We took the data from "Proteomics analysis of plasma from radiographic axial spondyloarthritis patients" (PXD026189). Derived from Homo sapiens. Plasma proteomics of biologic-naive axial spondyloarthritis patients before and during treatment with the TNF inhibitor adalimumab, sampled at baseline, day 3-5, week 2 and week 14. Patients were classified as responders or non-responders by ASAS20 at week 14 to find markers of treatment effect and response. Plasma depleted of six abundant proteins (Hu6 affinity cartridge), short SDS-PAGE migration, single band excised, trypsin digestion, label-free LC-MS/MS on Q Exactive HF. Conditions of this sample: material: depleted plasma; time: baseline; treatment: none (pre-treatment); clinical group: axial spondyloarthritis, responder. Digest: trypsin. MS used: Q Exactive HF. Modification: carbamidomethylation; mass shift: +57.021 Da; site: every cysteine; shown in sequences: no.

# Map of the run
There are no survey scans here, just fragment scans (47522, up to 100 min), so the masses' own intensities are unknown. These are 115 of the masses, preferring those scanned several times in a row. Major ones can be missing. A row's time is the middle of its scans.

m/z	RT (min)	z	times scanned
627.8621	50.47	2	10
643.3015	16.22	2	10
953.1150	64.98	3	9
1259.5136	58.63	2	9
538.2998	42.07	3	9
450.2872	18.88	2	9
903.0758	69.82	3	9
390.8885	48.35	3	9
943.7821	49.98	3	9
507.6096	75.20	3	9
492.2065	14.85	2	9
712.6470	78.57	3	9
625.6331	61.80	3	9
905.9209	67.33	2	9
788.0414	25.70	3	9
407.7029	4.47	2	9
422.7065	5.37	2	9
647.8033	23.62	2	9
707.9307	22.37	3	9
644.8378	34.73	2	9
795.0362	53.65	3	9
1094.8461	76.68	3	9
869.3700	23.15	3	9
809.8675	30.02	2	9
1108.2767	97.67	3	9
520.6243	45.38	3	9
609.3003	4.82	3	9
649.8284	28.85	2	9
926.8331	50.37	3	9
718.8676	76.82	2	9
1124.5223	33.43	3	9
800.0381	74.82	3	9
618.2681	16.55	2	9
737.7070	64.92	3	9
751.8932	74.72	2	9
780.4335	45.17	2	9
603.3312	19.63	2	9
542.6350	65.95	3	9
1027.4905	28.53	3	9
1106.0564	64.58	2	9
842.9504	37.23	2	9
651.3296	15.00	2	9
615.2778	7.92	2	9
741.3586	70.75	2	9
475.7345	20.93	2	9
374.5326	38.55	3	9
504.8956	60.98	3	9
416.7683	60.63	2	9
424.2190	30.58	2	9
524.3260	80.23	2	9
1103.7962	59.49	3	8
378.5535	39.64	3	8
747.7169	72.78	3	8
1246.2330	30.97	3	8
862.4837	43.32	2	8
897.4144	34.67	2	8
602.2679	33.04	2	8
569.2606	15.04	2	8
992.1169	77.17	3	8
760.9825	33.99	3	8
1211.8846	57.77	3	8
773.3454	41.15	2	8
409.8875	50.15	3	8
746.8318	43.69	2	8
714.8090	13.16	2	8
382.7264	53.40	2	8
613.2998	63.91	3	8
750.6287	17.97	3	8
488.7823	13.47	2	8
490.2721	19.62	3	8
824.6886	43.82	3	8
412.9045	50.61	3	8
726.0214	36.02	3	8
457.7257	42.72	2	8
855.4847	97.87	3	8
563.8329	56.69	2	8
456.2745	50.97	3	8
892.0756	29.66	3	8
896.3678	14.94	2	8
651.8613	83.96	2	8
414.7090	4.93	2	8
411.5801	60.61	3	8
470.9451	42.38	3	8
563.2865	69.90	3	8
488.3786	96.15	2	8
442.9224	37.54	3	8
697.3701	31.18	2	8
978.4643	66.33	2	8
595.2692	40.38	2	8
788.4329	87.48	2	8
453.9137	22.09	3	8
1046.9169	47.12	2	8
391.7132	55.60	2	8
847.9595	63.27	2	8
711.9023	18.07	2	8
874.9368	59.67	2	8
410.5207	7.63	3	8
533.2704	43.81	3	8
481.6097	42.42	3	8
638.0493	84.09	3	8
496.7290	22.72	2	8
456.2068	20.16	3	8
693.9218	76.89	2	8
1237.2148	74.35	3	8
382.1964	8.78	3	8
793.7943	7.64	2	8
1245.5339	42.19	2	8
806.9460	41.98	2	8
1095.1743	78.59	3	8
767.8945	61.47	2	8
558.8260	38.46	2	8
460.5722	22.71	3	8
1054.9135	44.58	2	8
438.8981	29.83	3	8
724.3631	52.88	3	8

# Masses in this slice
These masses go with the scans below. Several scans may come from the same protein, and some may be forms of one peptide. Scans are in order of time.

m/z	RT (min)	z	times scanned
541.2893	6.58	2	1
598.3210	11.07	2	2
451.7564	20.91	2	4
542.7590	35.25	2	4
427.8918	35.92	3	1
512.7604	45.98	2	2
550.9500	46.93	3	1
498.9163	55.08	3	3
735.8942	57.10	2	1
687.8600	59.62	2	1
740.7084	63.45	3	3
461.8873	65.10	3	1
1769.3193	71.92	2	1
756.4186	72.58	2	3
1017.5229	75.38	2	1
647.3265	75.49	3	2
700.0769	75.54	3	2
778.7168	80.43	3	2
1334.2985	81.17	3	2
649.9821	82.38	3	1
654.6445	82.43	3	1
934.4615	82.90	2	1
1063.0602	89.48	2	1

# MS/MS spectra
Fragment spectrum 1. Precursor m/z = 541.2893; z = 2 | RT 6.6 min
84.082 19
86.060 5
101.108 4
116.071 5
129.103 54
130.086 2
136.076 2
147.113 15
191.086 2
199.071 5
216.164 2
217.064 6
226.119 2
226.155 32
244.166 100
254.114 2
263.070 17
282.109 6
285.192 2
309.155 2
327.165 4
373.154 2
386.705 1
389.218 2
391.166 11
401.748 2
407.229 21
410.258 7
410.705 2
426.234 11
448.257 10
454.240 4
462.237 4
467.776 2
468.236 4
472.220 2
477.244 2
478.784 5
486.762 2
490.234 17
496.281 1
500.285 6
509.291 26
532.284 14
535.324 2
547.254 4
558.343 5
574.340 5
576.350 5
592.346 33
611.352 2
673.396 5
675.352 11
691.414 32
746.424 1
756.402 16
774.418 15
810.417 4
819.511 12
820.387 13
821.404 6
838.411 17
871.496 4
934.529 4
Candidate: M[Oxidation]DKVGKYPK
How sure: very strong, 99%
What each peak is:
147.113: y1
244.166: y2
407.229: y3
535.324: y4
592.346: y5
691.414: y6
819.511: y7
410.258: y7(2+)
934.529: y8
467.776: y8(2+)
263.070: b2
391.166: b3
490.234: b4
547.254: b5
675.352: b6
838.411: b7
468.236: b8(2+)
129.103: y1-18
130.086: y1-17
226.155: y2-18
389.218: y3-18
401.748: y7-17(2+)
199.071: b2-64
327.165: b3-64
373.154: b3-18
426.234: b4-64
472.220: b4-18
611.352: b6-64
774.418: b7-64
410.705: b7-18(2+)
462.237: a4
810.417: a7
509.291: parent-64(2+)
532.284: parent-18(2+)
285.192: internal KVG
448.257: internal VGKY
84.082: K-17 immonium
101.108: K immonium
136.076: Y immonium

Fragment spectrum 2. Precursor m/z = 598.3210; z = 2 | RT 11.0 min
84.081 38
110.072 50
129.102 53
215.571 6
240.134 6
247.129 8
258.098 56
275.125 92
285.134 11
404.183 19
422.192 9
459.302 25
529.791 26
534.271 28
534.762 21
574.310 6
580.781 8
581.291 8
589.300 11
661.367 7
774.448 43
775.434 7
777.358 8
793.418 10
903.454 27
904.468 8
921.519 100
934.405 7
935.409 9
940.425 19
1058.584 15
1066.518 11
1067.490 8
Candidate: HHFISDGVRK
How sure: very strong, 99%
What each peak is:
459.302: y4
661.367: y6
774.448: y7
921.519: y8
1058.584: y9
529.791: y9(2+)
275.125: b2
422.192: b3
129.102: y1-18
404.183: b3-18
247.129: a2
285.134: internal HF
84.081: K-17 immonium
110.072: H immonium

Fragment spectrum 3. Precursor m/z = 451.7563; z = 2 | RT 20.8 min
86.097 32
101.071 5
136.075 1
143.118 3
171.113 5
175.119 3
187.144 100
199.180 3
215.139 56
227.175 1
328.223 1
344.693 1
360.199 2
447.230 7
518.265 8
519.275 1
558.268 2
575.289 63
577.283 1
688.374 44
Candidate: TLIGASGQR
How sure: very strong, 99%
What each peak is:
175.119: y1
360.199: y3
447.230: y4
518.265: y5
575.289: y6
688.374: y7
344.693: y7(2+)
215.139: b2
328.223: b3
558.268: y6-17
187.144: a2
143.118: internal IG-28
171.113: internal IG
199.180: internal LI-28
227.175: internal LI
86.097: L/I immonium
101.071: Q immonium

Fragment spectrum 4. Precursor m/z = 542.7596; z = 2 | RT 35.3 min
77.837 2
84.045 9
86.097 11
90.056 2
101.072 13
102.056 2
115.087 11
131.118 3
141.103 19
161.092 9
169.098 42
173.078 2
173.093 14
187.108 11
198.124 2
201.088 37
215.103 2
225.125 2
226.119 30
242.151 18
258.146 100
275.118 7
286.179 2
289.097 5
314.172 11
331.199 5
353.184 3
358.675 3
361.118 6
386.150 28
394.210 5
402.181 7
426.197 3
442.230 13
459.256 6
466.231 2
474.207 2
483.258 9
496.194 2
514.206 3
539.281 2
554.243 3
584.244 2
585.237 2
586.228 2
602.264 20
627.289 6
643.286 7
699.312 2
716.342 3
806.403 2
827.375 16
Candidate: AELQCPQPAA
How sure: very strong, 99%
What each peak is:
90.056: y1
161.092: y2
258.146: y3
483.258: y5
643.286: y6
201.088: b2
314.172: b3
442.230: b4
602.264: b5
699.312: b6
827.375: b7
466.231: y5-17
585.237: b5-17
173.093: a2
286.179: a3
141.103: internal PA-28
169.098: internal PA
198.124: internal PQ-28
226.119: internal PQ
242.151: internal LQ
289.097: internal QC
386.150: internal QCP
394.210: internal PQPA
402.181: internal LQC
514.206: internal QCPQ
84.045: E-18 immonium
86.097: L/I immonium
101.072: Q immonium
102.056: E immonium

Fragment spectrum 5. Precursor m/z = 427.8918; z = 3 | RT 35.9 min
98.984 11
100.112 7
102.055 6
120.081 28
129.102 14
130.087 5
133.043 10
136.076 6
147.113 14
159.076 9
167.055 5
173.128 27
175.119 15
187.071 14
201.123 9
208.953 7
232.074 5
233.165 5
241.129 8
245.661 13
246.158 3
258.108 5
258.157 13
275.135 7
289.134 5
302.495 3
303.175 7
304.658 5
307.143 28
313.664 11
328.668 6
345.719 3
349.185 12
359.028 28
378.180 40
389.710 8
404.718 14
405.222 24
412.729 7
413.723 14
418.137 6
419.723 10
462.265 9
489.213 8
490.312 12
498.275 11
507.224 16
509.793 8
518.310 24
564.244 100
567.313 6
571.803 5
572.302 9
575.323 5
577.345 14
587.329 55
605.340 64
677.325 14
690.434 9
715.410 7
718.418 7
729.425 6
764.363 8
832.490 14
Candidate: TRFISLGEACK
How sure: very strong, 99%
What each peak is:
147.113: y1
307.143: y2
378.180: y3
507.224: y4
564.244: y5
677.325: y6
764.363: y7
258.157: b2
405.222: b3
518.310: b4
605.340: b5
303.175: b5(2+)
718.418: b6
129.102: y1-18
130.087: y1-17
289.134: y2-18
489.213: y4-18
241.129: b2-17
587.329: b5-18
490.312: a4
577.345: a5
690.434: a6
159.076: internal GE-28
173.128: internal IS-28
187.071: internal GE
201.123: internal IS
232.074: internal AC
258.108: internal GEA
418.137: internal GEAC
102.055: E immonium
120.081: F immonium
133.043: C(cam) immonium

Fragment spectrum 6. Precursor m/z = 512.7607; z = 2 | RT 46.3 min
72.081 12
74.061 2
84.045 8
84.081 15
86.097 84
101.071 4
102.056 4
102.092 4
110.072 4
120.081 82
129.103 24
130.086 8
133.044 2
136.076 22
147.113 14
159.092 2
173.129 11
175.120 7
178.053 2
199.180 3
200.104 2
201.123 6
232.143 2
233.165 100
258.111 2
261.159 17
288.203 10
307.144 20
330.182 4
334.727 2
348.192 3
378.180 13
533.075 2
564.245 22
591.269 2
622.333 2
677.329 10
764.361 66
Relative to scan 5, this peptide measures about 257.15 Da lighter. The peaks in common include scan 5's y1, y2, y3, y5, y6 and y7. Shifted by that mass: scan 5's b4 to 261.159 (b2 here), b5 to 348.192 (b3 here).
Candidate: FISLGEACK
How sure: very strong, 99%
What each peak is:
147.113: y1
307.144: y2
378.180: y3
564.245: y5
677.329: y6
764.361: y7
261.159: b2
348.192: b3
129.103: y1-18
130.086: y1-17
330.182: b3-18
233.165: a2
173.129: internal IS-28
201.123: internal IS
258.111: internal GEA
84.045: E-18 immonium
84.081: K-17 immonium
86.097: L/I immonium
102.056: E immonium
120.081: F immonium
133.044: C(cam) immonium

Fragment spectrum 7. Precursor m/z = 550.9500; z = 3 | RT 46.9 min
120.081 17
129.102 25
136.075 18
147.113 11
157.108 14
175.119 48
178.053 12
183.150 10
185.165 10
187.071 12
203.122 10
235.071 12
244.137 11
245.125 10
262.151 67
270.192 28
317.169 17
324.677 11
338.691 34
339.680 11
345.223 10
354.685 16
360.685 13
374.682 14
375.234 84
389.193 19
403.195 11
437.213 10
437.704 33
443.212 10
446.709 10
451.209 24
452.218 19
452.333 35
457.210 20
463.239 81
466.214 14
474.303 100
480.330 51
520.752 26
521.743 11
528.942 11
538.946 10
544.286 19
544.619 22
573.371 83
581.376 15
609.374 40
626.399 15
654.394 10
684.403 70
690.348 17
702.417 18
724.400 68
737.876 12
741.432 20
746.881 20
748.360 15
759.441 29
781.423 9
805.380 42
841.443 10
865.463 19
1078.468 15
Candidate: RIPIEDGSGEVVLSR with an aluminium ion in place of three protons (+23.958 Da); the site is not settled
How sure: strong, 90%
What each peak is:
175.119: y1
262.151: y2
375.234: y3
474.303: y4
573.371: y5
702.417: y6
759.441: y7
270.192: b2
480.330: b4
317.169: b5(2+)
748.360: b6
374.682: b6(2+)
805.380: b7
403.195: b7(2+)
446.709: b8(2+)
1078.468: b10
157.108: y1-18
244.137: y2-18
245.125: y2-17
684.403: y6-18
741.432: y7-18
437.704: b8-18(2+)
466.214: b9-18(2+)
452.333: a4
187.071: internal GE

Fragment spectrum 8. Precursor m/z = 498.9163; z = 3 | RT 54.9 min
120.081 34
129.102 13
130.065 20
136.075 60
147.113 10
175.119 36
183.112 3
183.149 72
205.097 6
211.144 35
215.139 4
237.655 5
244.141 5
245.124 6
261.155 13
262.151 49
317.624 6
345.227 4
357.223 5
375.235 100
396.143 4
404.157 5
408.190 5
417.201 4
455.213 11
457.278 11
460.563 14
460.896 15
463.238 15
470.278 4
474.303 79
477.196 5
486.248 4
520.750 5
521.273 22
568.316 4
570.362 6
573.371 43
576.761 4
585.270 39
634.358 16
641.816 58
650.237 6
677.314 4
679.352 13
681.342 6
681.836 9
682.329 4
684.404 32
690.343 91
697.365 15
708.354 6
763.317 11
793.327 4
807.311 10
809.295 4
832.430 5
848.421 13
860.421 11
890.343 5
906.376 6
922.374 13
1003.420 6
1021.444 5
Against scan 7, the neutral mass is about 156.10 Da lighter. Shared peaks include that scan's y1, y2, y3, y4 and y5. Shifted by that mass: scan 7's b10 to 922.374 (b9 here).
Candidate: IPIEDGSGEVVLSR with an aluminium ion in place of three protons (+23.958 Da); the site is not settled
How sure: strong, 90%
What each peak is:
175.119: y1
262.151: y2
375.235: y3
474.303: y4
237.655: y4(2+)
573.371: y5
211.144: b2
793.327: b8
922.374: b9
1021.444: b10
244.141: y2-18
245.124: y2-17
357.223: y3-18
457.278: y4-17
684.404: y6-18
682.329: y13-18(2+)
183.149: a2

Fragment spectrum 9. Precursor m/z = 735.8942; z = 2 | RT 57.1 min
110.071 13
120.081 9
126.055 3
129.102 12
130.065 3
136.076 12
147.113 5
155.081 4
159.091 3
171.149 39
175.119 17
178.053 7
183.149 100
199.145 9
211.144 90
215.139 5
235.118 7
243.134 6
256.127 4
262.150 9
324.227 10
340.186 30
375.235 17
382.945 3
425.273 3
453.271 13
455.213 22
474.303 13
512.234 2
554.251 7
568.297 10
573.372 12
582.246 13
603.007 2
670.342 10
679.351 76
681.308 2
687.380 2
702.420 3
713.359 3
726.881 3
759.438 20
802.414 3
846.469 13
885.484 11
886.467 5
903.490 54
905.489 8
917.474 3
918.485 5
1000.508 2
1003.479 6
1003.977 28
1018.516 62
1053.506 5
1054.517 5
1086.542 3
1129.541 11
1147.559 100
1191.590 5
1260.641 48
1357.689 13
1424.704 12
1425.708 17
Against scan 8, this peptide measures about 23.95 Da lighter. Shared peaks include scan 8's b2, y1, y2, y3, y4 and y5.
Candidate: IPIEDGSGEVVLSR
How sure: very strong, 99%
What each peak is:
175.119: y1
262.150: y2
375.235: y3
474.303: y4
573.372: y5
702.420: y6
759.438: y7
846.469: y8
903.490: y9
1018.516: y10
1147.559: y11
1260.641: y12
1357.689: y13
679.351: y13(2+)
211.144: b2
324.227: b3
453.271: b4
568.297: b5
885.484: y9-18
886.467: y9-17
1000.508: y10-18
1129.541: y11-18
670.342: y13-18(2+)
183.149: a2
425.273: a4
726.881: parent-18(2+)
171.149: internal VV-28
199.145: internal VV
215.139: internal IE-28
243.134: internal IE
340.186: internal PIE
455.213: internal PIED
512.234: internal PIEDG

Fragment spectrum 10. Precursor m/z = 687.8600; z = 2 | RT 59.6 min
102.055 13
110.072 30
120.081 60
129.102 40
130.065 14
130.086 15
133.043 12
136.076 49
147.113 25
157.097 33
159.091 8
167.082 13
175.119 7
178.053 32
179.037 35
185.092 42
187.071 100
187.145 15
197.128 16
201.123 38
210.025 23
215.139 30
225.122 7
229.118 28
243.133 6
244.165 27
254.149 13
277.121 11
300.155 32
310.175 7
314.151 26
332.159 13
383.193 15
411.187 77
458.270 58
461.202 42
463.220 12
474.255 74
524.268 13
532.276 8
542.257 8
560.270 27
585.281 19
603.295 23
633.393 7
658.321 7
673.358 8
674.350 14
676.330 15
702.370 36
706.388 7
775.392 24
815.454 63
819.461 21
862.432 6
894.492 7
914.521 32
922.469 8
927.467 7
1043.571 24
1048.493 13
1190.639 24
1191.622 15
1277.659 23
Candidate: PSFEVIVEPTEK
How sure: very strong, 99%
What each peak is:
147.113: y1
474.255: y4
603.295: y5
702.370: y6
815.454: y7
914.521: y8
1043.571: y9
1190.639: y10
1277.659: y11
185.092: b2
332.159: b3
461.202: b4
560.270: b5
673.358: b6
129.102: y1-18
130.086: y1-17
585.281: y5-18
167.082: b2-18
314.151: b3-18
542.257: b5-18
157.097: a2
532.276: a5
201.123: internal EV-28
229.118: internal EV
463.220: internal SFEV
102.055: E immonium
120.081: F immonium

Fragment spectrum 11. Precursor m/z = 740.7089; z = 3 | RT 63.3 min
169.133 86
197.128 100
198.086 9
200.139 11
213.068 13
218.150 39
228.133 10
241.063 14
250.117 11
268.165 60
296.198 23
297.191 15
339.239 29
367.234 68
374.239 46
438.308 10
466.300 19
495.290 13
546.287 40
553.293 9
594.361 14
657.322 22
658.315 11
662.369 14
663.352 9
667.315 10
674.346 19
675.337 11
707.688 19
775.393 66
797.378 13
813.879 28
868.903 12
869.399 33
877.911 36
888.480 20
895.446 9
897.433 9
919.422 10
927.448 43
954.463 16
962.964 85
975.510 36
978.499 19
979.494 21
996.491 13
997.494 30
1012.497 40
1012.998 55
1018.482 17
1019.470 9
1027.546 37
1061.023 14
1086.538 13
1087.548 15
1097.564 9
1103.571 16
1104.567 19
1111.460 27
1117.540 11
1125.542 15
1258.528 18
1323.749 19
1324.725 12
Candidate: unassigned

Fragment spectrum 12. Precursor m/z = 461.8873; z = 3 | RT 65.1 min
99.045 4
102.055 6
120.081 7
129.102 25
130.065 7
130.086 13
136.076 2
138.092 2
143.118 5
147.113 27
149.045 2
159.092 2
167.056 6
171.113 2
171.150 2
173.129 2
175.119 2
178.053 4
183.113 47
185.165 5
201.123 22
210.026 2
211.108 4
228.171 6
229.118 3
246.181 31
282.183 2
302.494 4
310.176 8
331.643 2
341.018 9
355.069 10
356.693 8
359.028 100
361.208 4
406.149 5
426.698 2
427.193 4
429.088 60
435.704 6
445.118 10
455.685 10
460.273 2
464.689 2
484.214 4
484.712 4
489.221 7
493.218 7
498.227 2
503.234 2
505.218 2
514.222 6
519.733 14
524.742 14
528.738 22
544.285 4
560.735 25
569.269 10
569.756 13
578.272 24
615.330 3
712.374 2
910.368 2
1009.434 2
Candidate: EVVADSVWVDVK plus a calcium ion in place of two protons (+37.947 Da), site not determined
How sure: strong, 90%
What each peak is:
147.113: y1
246.181: y2
498.227: y4
435.704: y7(2+)
493.218: y8(2+)
528.738: y9(2+)
578.272: y10(2+)
229.118: b2
129.102: y1-18
130.086: y1-17
228.171: y2-18
426.698: y7-18(2+)
427.193: y7-17(2+)
484.214: y8-18(2+)
519.733: y9-18(2+)
569.269: y10-18(2+)
569.756: y10-17(2+)
211.108: b2-18
310.176: b3-18
102.055: a1
201.123: a2
159.092: W immonium
484.712: y8-18(2+) M+1

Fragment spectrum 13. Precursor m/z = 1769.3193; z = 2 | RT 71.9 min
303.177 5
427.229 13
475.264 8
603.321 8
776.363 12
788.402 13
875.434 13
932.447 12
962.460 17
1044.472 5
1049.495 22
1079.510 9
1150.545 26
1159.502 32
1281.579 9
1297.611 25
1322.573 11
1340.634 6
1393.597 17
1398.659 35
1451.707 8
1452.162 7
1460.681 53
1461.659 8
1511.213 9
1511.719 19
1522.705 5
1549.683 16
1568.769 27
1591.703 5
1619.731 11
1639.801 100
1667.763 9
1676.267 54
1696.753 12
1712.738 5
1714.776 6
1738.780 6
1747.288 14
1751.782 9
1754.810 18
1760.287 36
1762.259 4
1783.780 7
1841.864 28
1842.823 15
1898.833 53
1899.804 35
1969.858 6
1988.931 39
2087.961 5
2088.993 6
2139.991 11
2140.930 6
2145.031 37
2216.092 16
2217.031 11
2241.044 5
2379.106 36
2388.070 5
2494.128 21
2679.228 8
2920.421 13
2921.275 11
Candidate: ADIGCTPGSGKDYAGVFSDAGLTFTSSSGQQTAQR
How sure: very strong, 99%
What each peak is:
303.177: y2
475.264: y4
603.321: y5
788.402: y7
875.434: y8
962.460: y9
1049.495: y10
1150.545: y11
1297.611: y12
1398.659: y13
1511.719: y14
1568.769: y15
1639.801: y16
1754.810: y17
1841.864: y18
1988.931: y19
2087.961: y20
2145.031: y21
2216.092: y22
2379.106: y23
2494.128: y24
2679.228: y26
2920.421: y29
1460.681: y29(2+)
1511.213: y30(2+)
1619.731: y32(2+)
1676.267: y33(2+)
1044.472: b11
1159.502: b12
1322.573: b13
1393.597: b14
1549.683: b16
1696.753: b17
1783.780: b18
1898.833: b19
1969.858: b20
2139.991: b22
2241.044: b23
2388.070: b24
1451.707: y29-18(2+)
1452.162: y29-17(2+)
1667.763: y33-17(2+)
1760.287: parent-18(2+)
427.229: internal PGSGK

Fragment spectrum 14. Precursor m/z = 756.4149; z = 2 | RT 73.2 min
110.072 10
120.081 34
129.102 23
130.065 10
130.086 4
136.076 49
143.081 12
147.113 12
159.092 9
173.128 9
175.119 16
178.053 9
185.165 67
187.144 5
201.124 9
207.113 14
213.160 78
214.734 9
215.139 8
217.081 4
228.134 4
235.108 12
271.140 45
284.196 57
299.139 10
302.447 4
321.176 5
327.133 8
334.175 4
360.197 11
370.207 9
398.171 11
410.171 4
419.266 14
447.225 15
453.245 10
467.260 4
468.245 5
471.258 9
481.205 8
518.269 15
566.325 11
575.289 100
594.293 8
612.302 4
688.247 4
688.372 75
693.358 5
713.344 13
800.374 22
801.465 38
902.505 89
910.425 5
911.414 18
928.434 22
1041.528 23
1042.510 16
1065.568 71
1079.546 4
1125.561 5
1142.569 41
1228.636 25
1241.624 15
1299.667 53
Against scan 3, the neutral mass is about 609.32 Da heavier. Shared peaks include that scan's y1, y3, y5, y6 and y7.
Candidate: LVAYYTLIGASGQR
How sure: very strong, 99%
What each peak is:
175.119: y1
360.197: y3
518.269: y5
575.289: y6
688.372: y7
801.465: y8
902.505: y9
1065.568: y10
1228.636: y11
1299.667: y12
213.160: b2
284.196: b3
693.358: b6-18
185.165: a2
187.144: internal TL-28
207.113: internal AY-28
215.139: internal TL
235.108: internal AY
299.139: internal YY-28
327.133: internal YY
334.175: internal VAY
398.171: internal AYY
136.076: Y immonium

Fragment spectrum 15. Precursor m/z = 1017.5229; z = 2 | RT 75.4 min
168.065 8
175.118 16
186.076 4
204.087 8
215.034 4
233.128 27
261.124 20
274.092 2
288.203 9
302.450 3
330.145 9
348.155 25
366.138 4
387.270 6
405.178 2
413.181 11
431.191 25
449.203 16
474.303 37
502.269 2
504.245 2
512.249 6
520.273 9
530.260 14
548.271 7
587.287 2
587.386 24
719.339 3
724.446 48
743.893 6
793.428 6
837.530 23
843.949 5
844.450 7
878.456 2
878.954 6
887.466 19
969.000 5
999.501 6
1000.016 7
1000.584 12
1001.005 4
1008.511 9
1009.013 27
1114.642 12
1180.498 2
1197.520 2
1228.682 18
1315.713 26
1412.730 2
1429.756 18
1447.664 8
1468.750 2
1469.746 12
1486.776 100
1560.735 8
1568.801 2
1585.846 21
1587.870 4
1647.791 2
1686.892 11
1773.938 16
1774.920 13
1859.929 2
Candidate: PYSTVGNSNNYLHLSVLR
How sure: very strong, 99%
What each peak is:
175.118: y1
288.203: y2
387.270: y3
474.303: y4
587.386: y5
724.446: y6
837.530: y7
1114.642: y9
1228.682: y10
1315.713: y11
1429.756: y12
1486.776: y13
743.893: y13(2+)
1585.846: y14
793.428: y14(2+)
1686.892: y15
843.949: y15(2+)
1773.938: y16
887.466: y16(2+)
969.000: y17(2+)
261.124: b2
348.155: b3
449.203: b4
548.271: b5
719.339: b7
1197.520: b11
1447.664: b13
1560.735: b14
1859.929: b17
1412.730: y12-17
1469.746: y13-17
878.456: y16-18(2+)
878.954: y16-17(2+)
330.145: b3-18
431.191: b4-18
530.260: b5-18
587.287: b6-18
1180.498: b11-17
233.128: a2
520.273: a5
1008.511: parent-18(2+)
1009.013: parent-17(2+)
844.450: y15(2+) M+1

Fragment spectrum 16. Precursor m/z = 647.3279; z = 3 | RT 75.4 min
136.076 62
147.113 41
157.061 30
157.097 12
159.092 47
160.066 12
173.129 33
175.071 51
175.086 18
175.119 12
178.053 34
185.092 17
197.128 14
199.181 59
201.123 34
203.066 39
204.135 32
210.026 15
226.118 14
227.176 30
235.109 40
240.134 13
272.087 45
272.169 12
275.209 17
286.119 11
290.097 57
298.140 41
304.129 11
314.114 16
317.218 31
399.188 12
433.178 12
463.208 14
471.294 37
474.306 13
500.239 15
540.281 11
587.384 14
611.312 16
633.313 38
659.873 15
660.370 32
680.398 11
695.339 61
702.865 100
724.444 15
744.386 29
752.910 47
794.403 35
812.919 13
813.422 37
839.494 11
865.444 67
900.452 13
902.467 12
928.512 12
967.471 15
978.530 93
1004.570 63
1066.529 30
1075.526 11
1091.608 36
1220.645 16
Candidate: DSITTW[Oxidation]EILAVSMSDKK
How sure: moderate, 75%
Competing matches: something unlisted [very weak, 25%]
What each peak is:
147.113: y1
275.209: y2
695.339: y6
794.403: y7
865.444: y8
978.530: y9
1091.608: y10
1220.645: y11
812.919: y14(2+)
203.066: b2
1075.526: b9
702.865: y12-18(2+)
298.140: b3-18
399.188: b4-18
500.239: b5-18
175.071: a2
159.092: W immonium

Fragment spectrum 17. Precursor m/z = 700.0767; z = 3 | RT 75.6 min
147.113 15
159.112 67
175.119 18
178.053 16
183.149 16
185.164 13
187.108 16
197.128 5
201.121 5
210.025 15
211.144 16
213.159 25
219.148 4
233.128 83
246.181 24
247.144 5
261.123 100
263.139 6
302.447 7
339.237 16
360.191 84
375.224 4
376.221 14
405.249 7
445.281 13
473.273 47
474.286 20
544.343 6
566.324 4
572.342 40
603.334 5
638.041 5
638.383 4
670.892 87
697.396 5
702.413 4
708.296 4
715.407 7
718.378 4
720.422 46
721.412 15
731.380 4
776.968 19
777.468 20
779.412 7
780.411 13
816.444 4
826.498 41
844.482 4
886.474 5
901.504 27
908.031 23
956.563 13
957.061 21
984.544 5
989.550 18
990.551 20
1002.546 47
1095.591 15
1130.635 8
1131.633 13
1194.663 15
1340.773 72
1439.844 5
Candidate: SVPYVIVPLKTGLQEVEVK
How sure: very strong, 99%
What each peak is:
147.113: y1
246.181: y2
375.224: y3
474.286: y4
603.334: y5
731.380: y6
844.482: y7
901.504: y8
1002.546: y9
1130.635: y10
1340.773: y12
670.892: y12(2+)
1439.844: y13
720.422: y13(2+)
776.968: y14(2+)
826.498: y15(2+)
908.031: y16(2+)
956.563: y17(2+)
638.041: y17(3+)
187.108: b2
984.544: y9-18
159.112: a2
183.149: internal PL-28
185.164: internal VI-28
197.128: internal VP
211.144: internal PL
213.159: internal VI
233.128: internal PY-28
261.123: internal PY
263.139: internal YV
339.237: internal PLK
360.191: internal VPY
376.221: internal YVI
473.273: internal PYVI
572.342: internal PYVIV
777.468: y14(2+) M+1
957.061: y17(2+) M+1

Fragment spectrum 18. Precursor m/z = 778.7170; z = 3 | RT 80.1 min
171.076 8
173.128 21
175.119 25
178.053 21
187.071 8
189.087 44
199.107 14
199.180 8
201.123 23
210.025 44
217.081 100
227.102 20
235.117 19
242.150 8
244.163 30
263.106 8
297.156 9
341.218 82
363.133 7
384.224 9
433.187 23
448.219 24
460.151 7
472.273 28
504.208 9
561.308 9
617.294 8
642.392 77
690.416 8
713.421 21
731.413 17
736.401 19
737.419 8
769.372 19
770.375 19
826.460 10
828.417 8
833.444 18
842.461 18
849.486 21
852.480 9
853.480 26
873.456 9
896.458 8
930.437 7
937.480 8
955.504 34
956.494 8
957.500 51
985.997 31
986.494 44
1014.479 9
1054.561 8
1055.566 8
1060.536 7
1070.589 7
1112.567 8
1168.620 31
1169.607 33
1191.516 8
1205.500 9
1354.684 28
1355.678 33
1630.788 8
Candidate: SEFPESW[Trp->Kynurenin]LWNVEDLKEPPK
How sure: moderate, 65%
Competing matches: SEFPESWLW[Trp->Kynurenin]NVEDLKEPPK [very weak, 15%]; something unlisted [very weak, 20%]
Localization is not certain.
What each peak is for the first candidate:
244.163: y2
341.218: y3
826.460: y7
955.504: y8
1054.561: y9
1168.620: y10
1354.684: y11
937.480: y15(2+)
985.997: y16(2+)
217.081: b2
189.087: a2
504.208: internal PESW[Trp->Kynurenin]
617.294: internal PESW[Trp->Kynurenin]L
986.494: y16(2+) M+1
1055.566: y9 M+1
1355.678: y11 M+1

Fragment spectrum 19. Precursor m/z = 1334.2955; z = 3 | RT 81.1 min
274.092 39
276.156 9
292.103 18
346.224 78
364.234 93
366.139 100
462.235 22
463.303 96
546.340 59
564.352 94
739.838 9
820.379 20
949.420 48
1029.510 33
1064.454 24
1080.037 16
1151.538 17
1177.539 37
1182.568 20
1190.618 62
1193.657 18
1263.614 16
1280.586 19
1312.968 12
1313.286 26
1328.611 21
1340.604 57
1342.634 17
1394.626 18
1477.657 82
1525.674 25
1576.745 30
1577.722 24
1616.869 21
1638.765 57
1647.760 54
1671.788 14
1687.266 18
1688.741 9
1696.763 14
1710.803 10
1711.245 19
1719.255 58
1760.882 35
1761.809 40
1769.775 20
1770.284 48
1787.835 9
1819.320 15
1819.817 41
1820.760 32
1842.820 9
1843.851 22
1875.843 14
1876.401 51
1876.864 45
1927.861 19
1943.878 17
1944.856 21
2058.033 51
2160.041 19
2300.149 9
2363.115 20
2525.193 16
Candidate: HLIVTPSGCGEQ[Deamidated]NMIGM[Oxidation]TPTVIAVHYLDETEQWEK
How sure: strong, 90%
Competing matches: HLIVTPSGCGEQN[Deamidated]MIGM[Oxidation]TPTVIAVHYLDETEQWEK [very weak, 5%]
Localization is not certain.
What each peak is for the first candidate:
276.156: y2
462.235: y3
820.379: y6
949.420: y7
1064.454: y8
1177.539: y9
1340.604: y10
1477.657: y11
1576.745: y12
1647.760: y13
1760.882: y14
2058.033: y17
1029.510: y17(2+)
1080.037: y18(2+)
2363.115: y20
1719.255: y30(2+)
1769.775: y31(2+)
1819.320: y32(2+)
1875.843: y33(2+)
364.234: b3
463.303: b4
564.352: b5
1151.538: b11
1280.586: b12
1394.626: b13
1525.674: b14
1638.765: b15
1842.820: b17
1943.878: b18
1927.861: b34(2+)
1687.266: y30-64(2+)
346.224: b3-18
546.340: b5-18
1761.809: b32-17(2+)
1312.968: parent-64(3+)
1328.611: parent-17(3+)
1770.284: y31(2+) M+1
1819.817: y32(2+) M+1

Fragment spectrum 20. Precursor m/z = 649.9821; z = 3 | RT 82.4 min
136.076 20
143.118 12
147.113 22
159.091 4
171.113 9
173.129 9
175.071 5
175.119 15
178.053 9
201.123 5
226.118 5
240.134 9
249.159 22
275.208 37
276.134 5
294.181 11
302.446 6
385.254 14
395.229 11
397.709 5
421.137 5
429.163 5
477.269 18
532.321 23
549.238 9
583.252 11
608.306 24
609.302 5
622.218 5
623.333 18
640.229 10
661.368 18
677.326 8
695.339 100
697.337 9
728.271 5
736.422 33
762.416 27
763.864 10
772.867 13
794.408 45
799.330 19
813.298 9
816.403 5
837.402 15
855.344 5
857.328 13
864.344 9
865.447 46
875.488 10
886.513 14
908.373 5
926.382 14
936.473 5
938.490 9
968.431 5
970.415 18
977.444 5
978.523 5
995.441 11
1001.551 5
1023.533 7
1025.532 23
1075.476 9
Candidate: DSITTWEILAVSMSDKK + an aluminium ion in place of three protons (+23.958 Da) (site open)
How sure: strong, 90%
What each peak is:
147.113: y1
275.208: y2
477.269: y4
608.306: y5
695.339: y6
794.408: y7
397.709: y7(2+)
865.447: y8
978.523: y9
728.271: b6
857.328: b7
970.415: b8
677.326: y6-18
421.137: internal SMSD
159.091: W immonium

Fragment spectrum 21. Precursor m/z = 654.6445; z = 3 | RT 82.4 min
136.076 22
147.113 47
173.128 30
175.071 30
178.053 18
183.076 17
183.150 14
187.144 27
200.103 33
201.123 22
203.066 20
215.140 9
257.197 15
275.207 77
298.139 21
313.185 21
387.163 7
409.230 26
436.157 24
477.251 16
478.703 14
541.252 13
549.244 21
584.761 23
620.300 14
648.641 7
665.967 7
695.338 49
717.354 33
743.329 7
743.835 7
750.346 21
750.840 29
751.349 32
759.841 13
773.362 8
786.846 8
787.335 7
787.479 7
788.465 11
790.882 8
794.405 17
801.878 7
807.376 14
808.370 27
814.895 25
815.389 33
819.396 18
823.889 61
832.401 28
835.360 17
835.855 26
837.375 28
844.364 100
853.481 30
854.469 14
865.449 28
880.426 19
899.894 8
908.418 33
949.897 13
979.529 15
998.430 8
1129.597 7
Against scan 20, this peptide measures about 13.99 Da heavier. Recurring here: scan 20's y1, y2, y6, y7 and y8.
Candidate: DSITTWEILAVSMSDKK with a calcium ion in place of two protons (+37.947 Da) (unlocalised)
How sure: strong, 90%
What each peak is:
147.113: y1
275.207: y2
695.338: y6
794.405: y7
865.449: y8
773.362: y13(2+)
823.889: y14(2+)
880.426: y15(2+)
203.066: b2
908.418: b16(2+)
257.197: y2-18
814.895: y14-18(2+)
298.139: b3-18
899.894: b16-17(2+)
175.071: a2
648.641: parent-18(3+)

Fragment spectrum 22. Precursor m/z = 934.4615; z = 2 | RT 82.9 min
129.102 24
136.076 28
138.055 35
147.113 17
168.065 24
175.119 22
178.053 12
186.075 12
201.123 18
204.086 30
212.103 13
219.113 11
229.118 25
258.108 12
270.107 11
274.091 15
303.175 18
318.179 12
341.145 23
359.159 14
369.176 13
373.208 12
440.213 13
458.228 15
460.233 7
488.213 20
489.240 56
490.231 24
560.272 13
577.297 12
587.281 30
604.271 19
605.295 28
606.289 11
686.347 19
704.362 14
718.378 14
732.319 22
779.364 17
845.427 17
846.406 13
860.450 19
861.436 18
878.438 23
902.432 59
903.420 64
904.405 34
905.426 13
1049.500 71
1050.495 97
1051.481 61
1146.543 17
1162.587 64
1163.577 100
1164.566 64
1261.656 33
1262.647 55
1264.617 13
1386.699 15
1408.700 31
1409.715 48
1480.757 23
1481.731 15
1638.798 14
Candidate: VEGTAFVIFGIQ[Deamidated]DGEQR selected as M+1
How sure: strong, 90%
What each peak is:
175.119: y1
303.175: y2
489.240: y4
604.271: y5
846.406: y7
903.420: y8
1050.495: y9
1163.577: y10
1262.647: y11
1409.715: y12
1480.757: y13
1638.798: y15
229.118: b2
458.228: b5
605.295: b6
704.362: b7
1146.543: y10-17
369.176: b4-18
440.213: b5-18
587.281: b6-18
686.347: b7-18
201.123: a2
577.297: a6
219.113: internal AF
258.108: internal EQ
359.159: internal EGTA

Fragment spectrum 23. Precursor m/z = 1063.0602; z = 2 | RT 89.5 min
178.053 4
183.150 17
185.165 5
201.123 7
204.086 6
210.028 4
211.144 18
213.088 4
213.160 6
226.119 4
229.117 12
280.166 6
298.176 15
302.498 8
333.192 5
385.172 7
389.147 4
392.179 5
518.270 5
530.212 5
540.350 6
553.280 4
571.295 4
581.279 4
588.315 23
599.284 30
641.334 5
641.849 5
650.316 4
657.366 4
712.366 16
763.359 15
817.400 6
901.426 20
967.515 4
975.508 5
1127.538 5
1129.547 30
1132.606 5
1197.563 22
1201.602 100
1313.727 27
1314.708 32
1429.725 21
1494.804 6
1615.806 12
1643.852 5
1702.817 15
Candidate: VLPLSWDIPELVNMGQWK
How sure: very strong, 99%
What each peak is:
333.192: y2
518.270: y4
763.359: y6
975.508: y8
1201.602: y10
1314.708: y11
1429.725: y12
1615.806: y13
1702.817: y14
213.160: b2
1132.606: b10-18
185.165: a2
280.166: internal PLS-18
298.176: internal PLS
389.147: internal SWD
599.284: internal PLSWD
712.366: internal PLSWDI

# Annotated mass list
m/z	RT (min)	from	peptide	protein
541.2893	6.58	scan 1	M[Oxidation]DKVGKYPK	C3
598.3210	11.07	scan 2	HHFISDGVRK	C3
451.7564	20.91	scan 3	TLIGASGQR	C3
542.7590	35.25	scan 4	AELQCPQPAA	C3
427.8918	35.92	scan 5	TRFISLGEACK	C3
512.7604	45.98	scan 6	FISLGEACK	C3
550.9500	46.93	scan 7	RIPIEDGSGEVVLSR with an aluminium ion in place of three protons (+23.958 Da) (unlocalised)	C3
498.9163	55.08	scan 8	IPIEDGSGEVVLSR with an aluminium ion in place of three protons (+23.958 Da) (unlocalised)	C3
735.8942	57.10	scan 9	IPIEDGSGEVVLSR	C3
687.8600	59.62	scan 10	PSFEVIVEPTEK	C3
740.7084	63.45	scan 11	not assigned	-
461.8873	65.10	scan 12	EVVADSVWVDVK, carrying a calcium ion in place of two protons (+37.947 Da) at an undetermined site	C3
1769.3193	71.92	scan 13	ADIGCTPGSGKDYAGVFSDAGLTFTSSSGQQTAQR	C3
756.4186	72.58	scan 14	LVAYYTLIGASGQR	C3
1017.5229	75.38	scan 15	PYSTVGNSNNYLHLSVLR	C3
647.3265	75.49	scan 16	DSITTW[Oxidation]EILAVSMSDKK (uncertain)	C3, if the peptide is right
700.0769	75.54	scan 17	SVPYVIVPLKTGLQEVEVK	C3
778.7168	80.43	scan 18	SEFPESW[Trp->Kynurenin]LWNVEDLKEPPK (uncertain)	C3, if the peptide is right
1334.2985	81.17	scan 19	HLIVTPSGCGEQ[Deamidated]NMIGM[Oxidation]TPTVIAVHYLDETEQWEK (site uncertain)	C3
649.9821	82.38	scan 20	DSITTWEILAVSMSDKK with an aluminium ion in place of three protons (+23.958 Da) (unlocalised)	C3
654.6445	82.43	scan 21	DSITTWEILAVSMSDKK + a calcium ion in place of two protons (+37.947 Da) (site open)	C3
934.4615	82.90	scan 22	VEGTAFVIFGIQ[Deamidated]DGEQR selected as M+1	C3
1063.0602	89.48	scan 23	VLPLSWDIPELVNMGQWK	C3

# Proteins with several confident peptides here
- Scans 1, 2, 3, 4, 5, 6, 7, 8, 9, 10, 12, 13, 14, 15, 17, 19, 20, 21, 22 and 23: 18 peptides of Complement C3 (C3, P01024). These scans cover residues 188-205, 230-241, 265-281, 290-304, 445-462, 531-556, 623-667, 680-688, 711-721, 797-813, 895-913, 918-927 and 1002-1036 of its 1663 residues. Scans 16 and 18 may belong here too.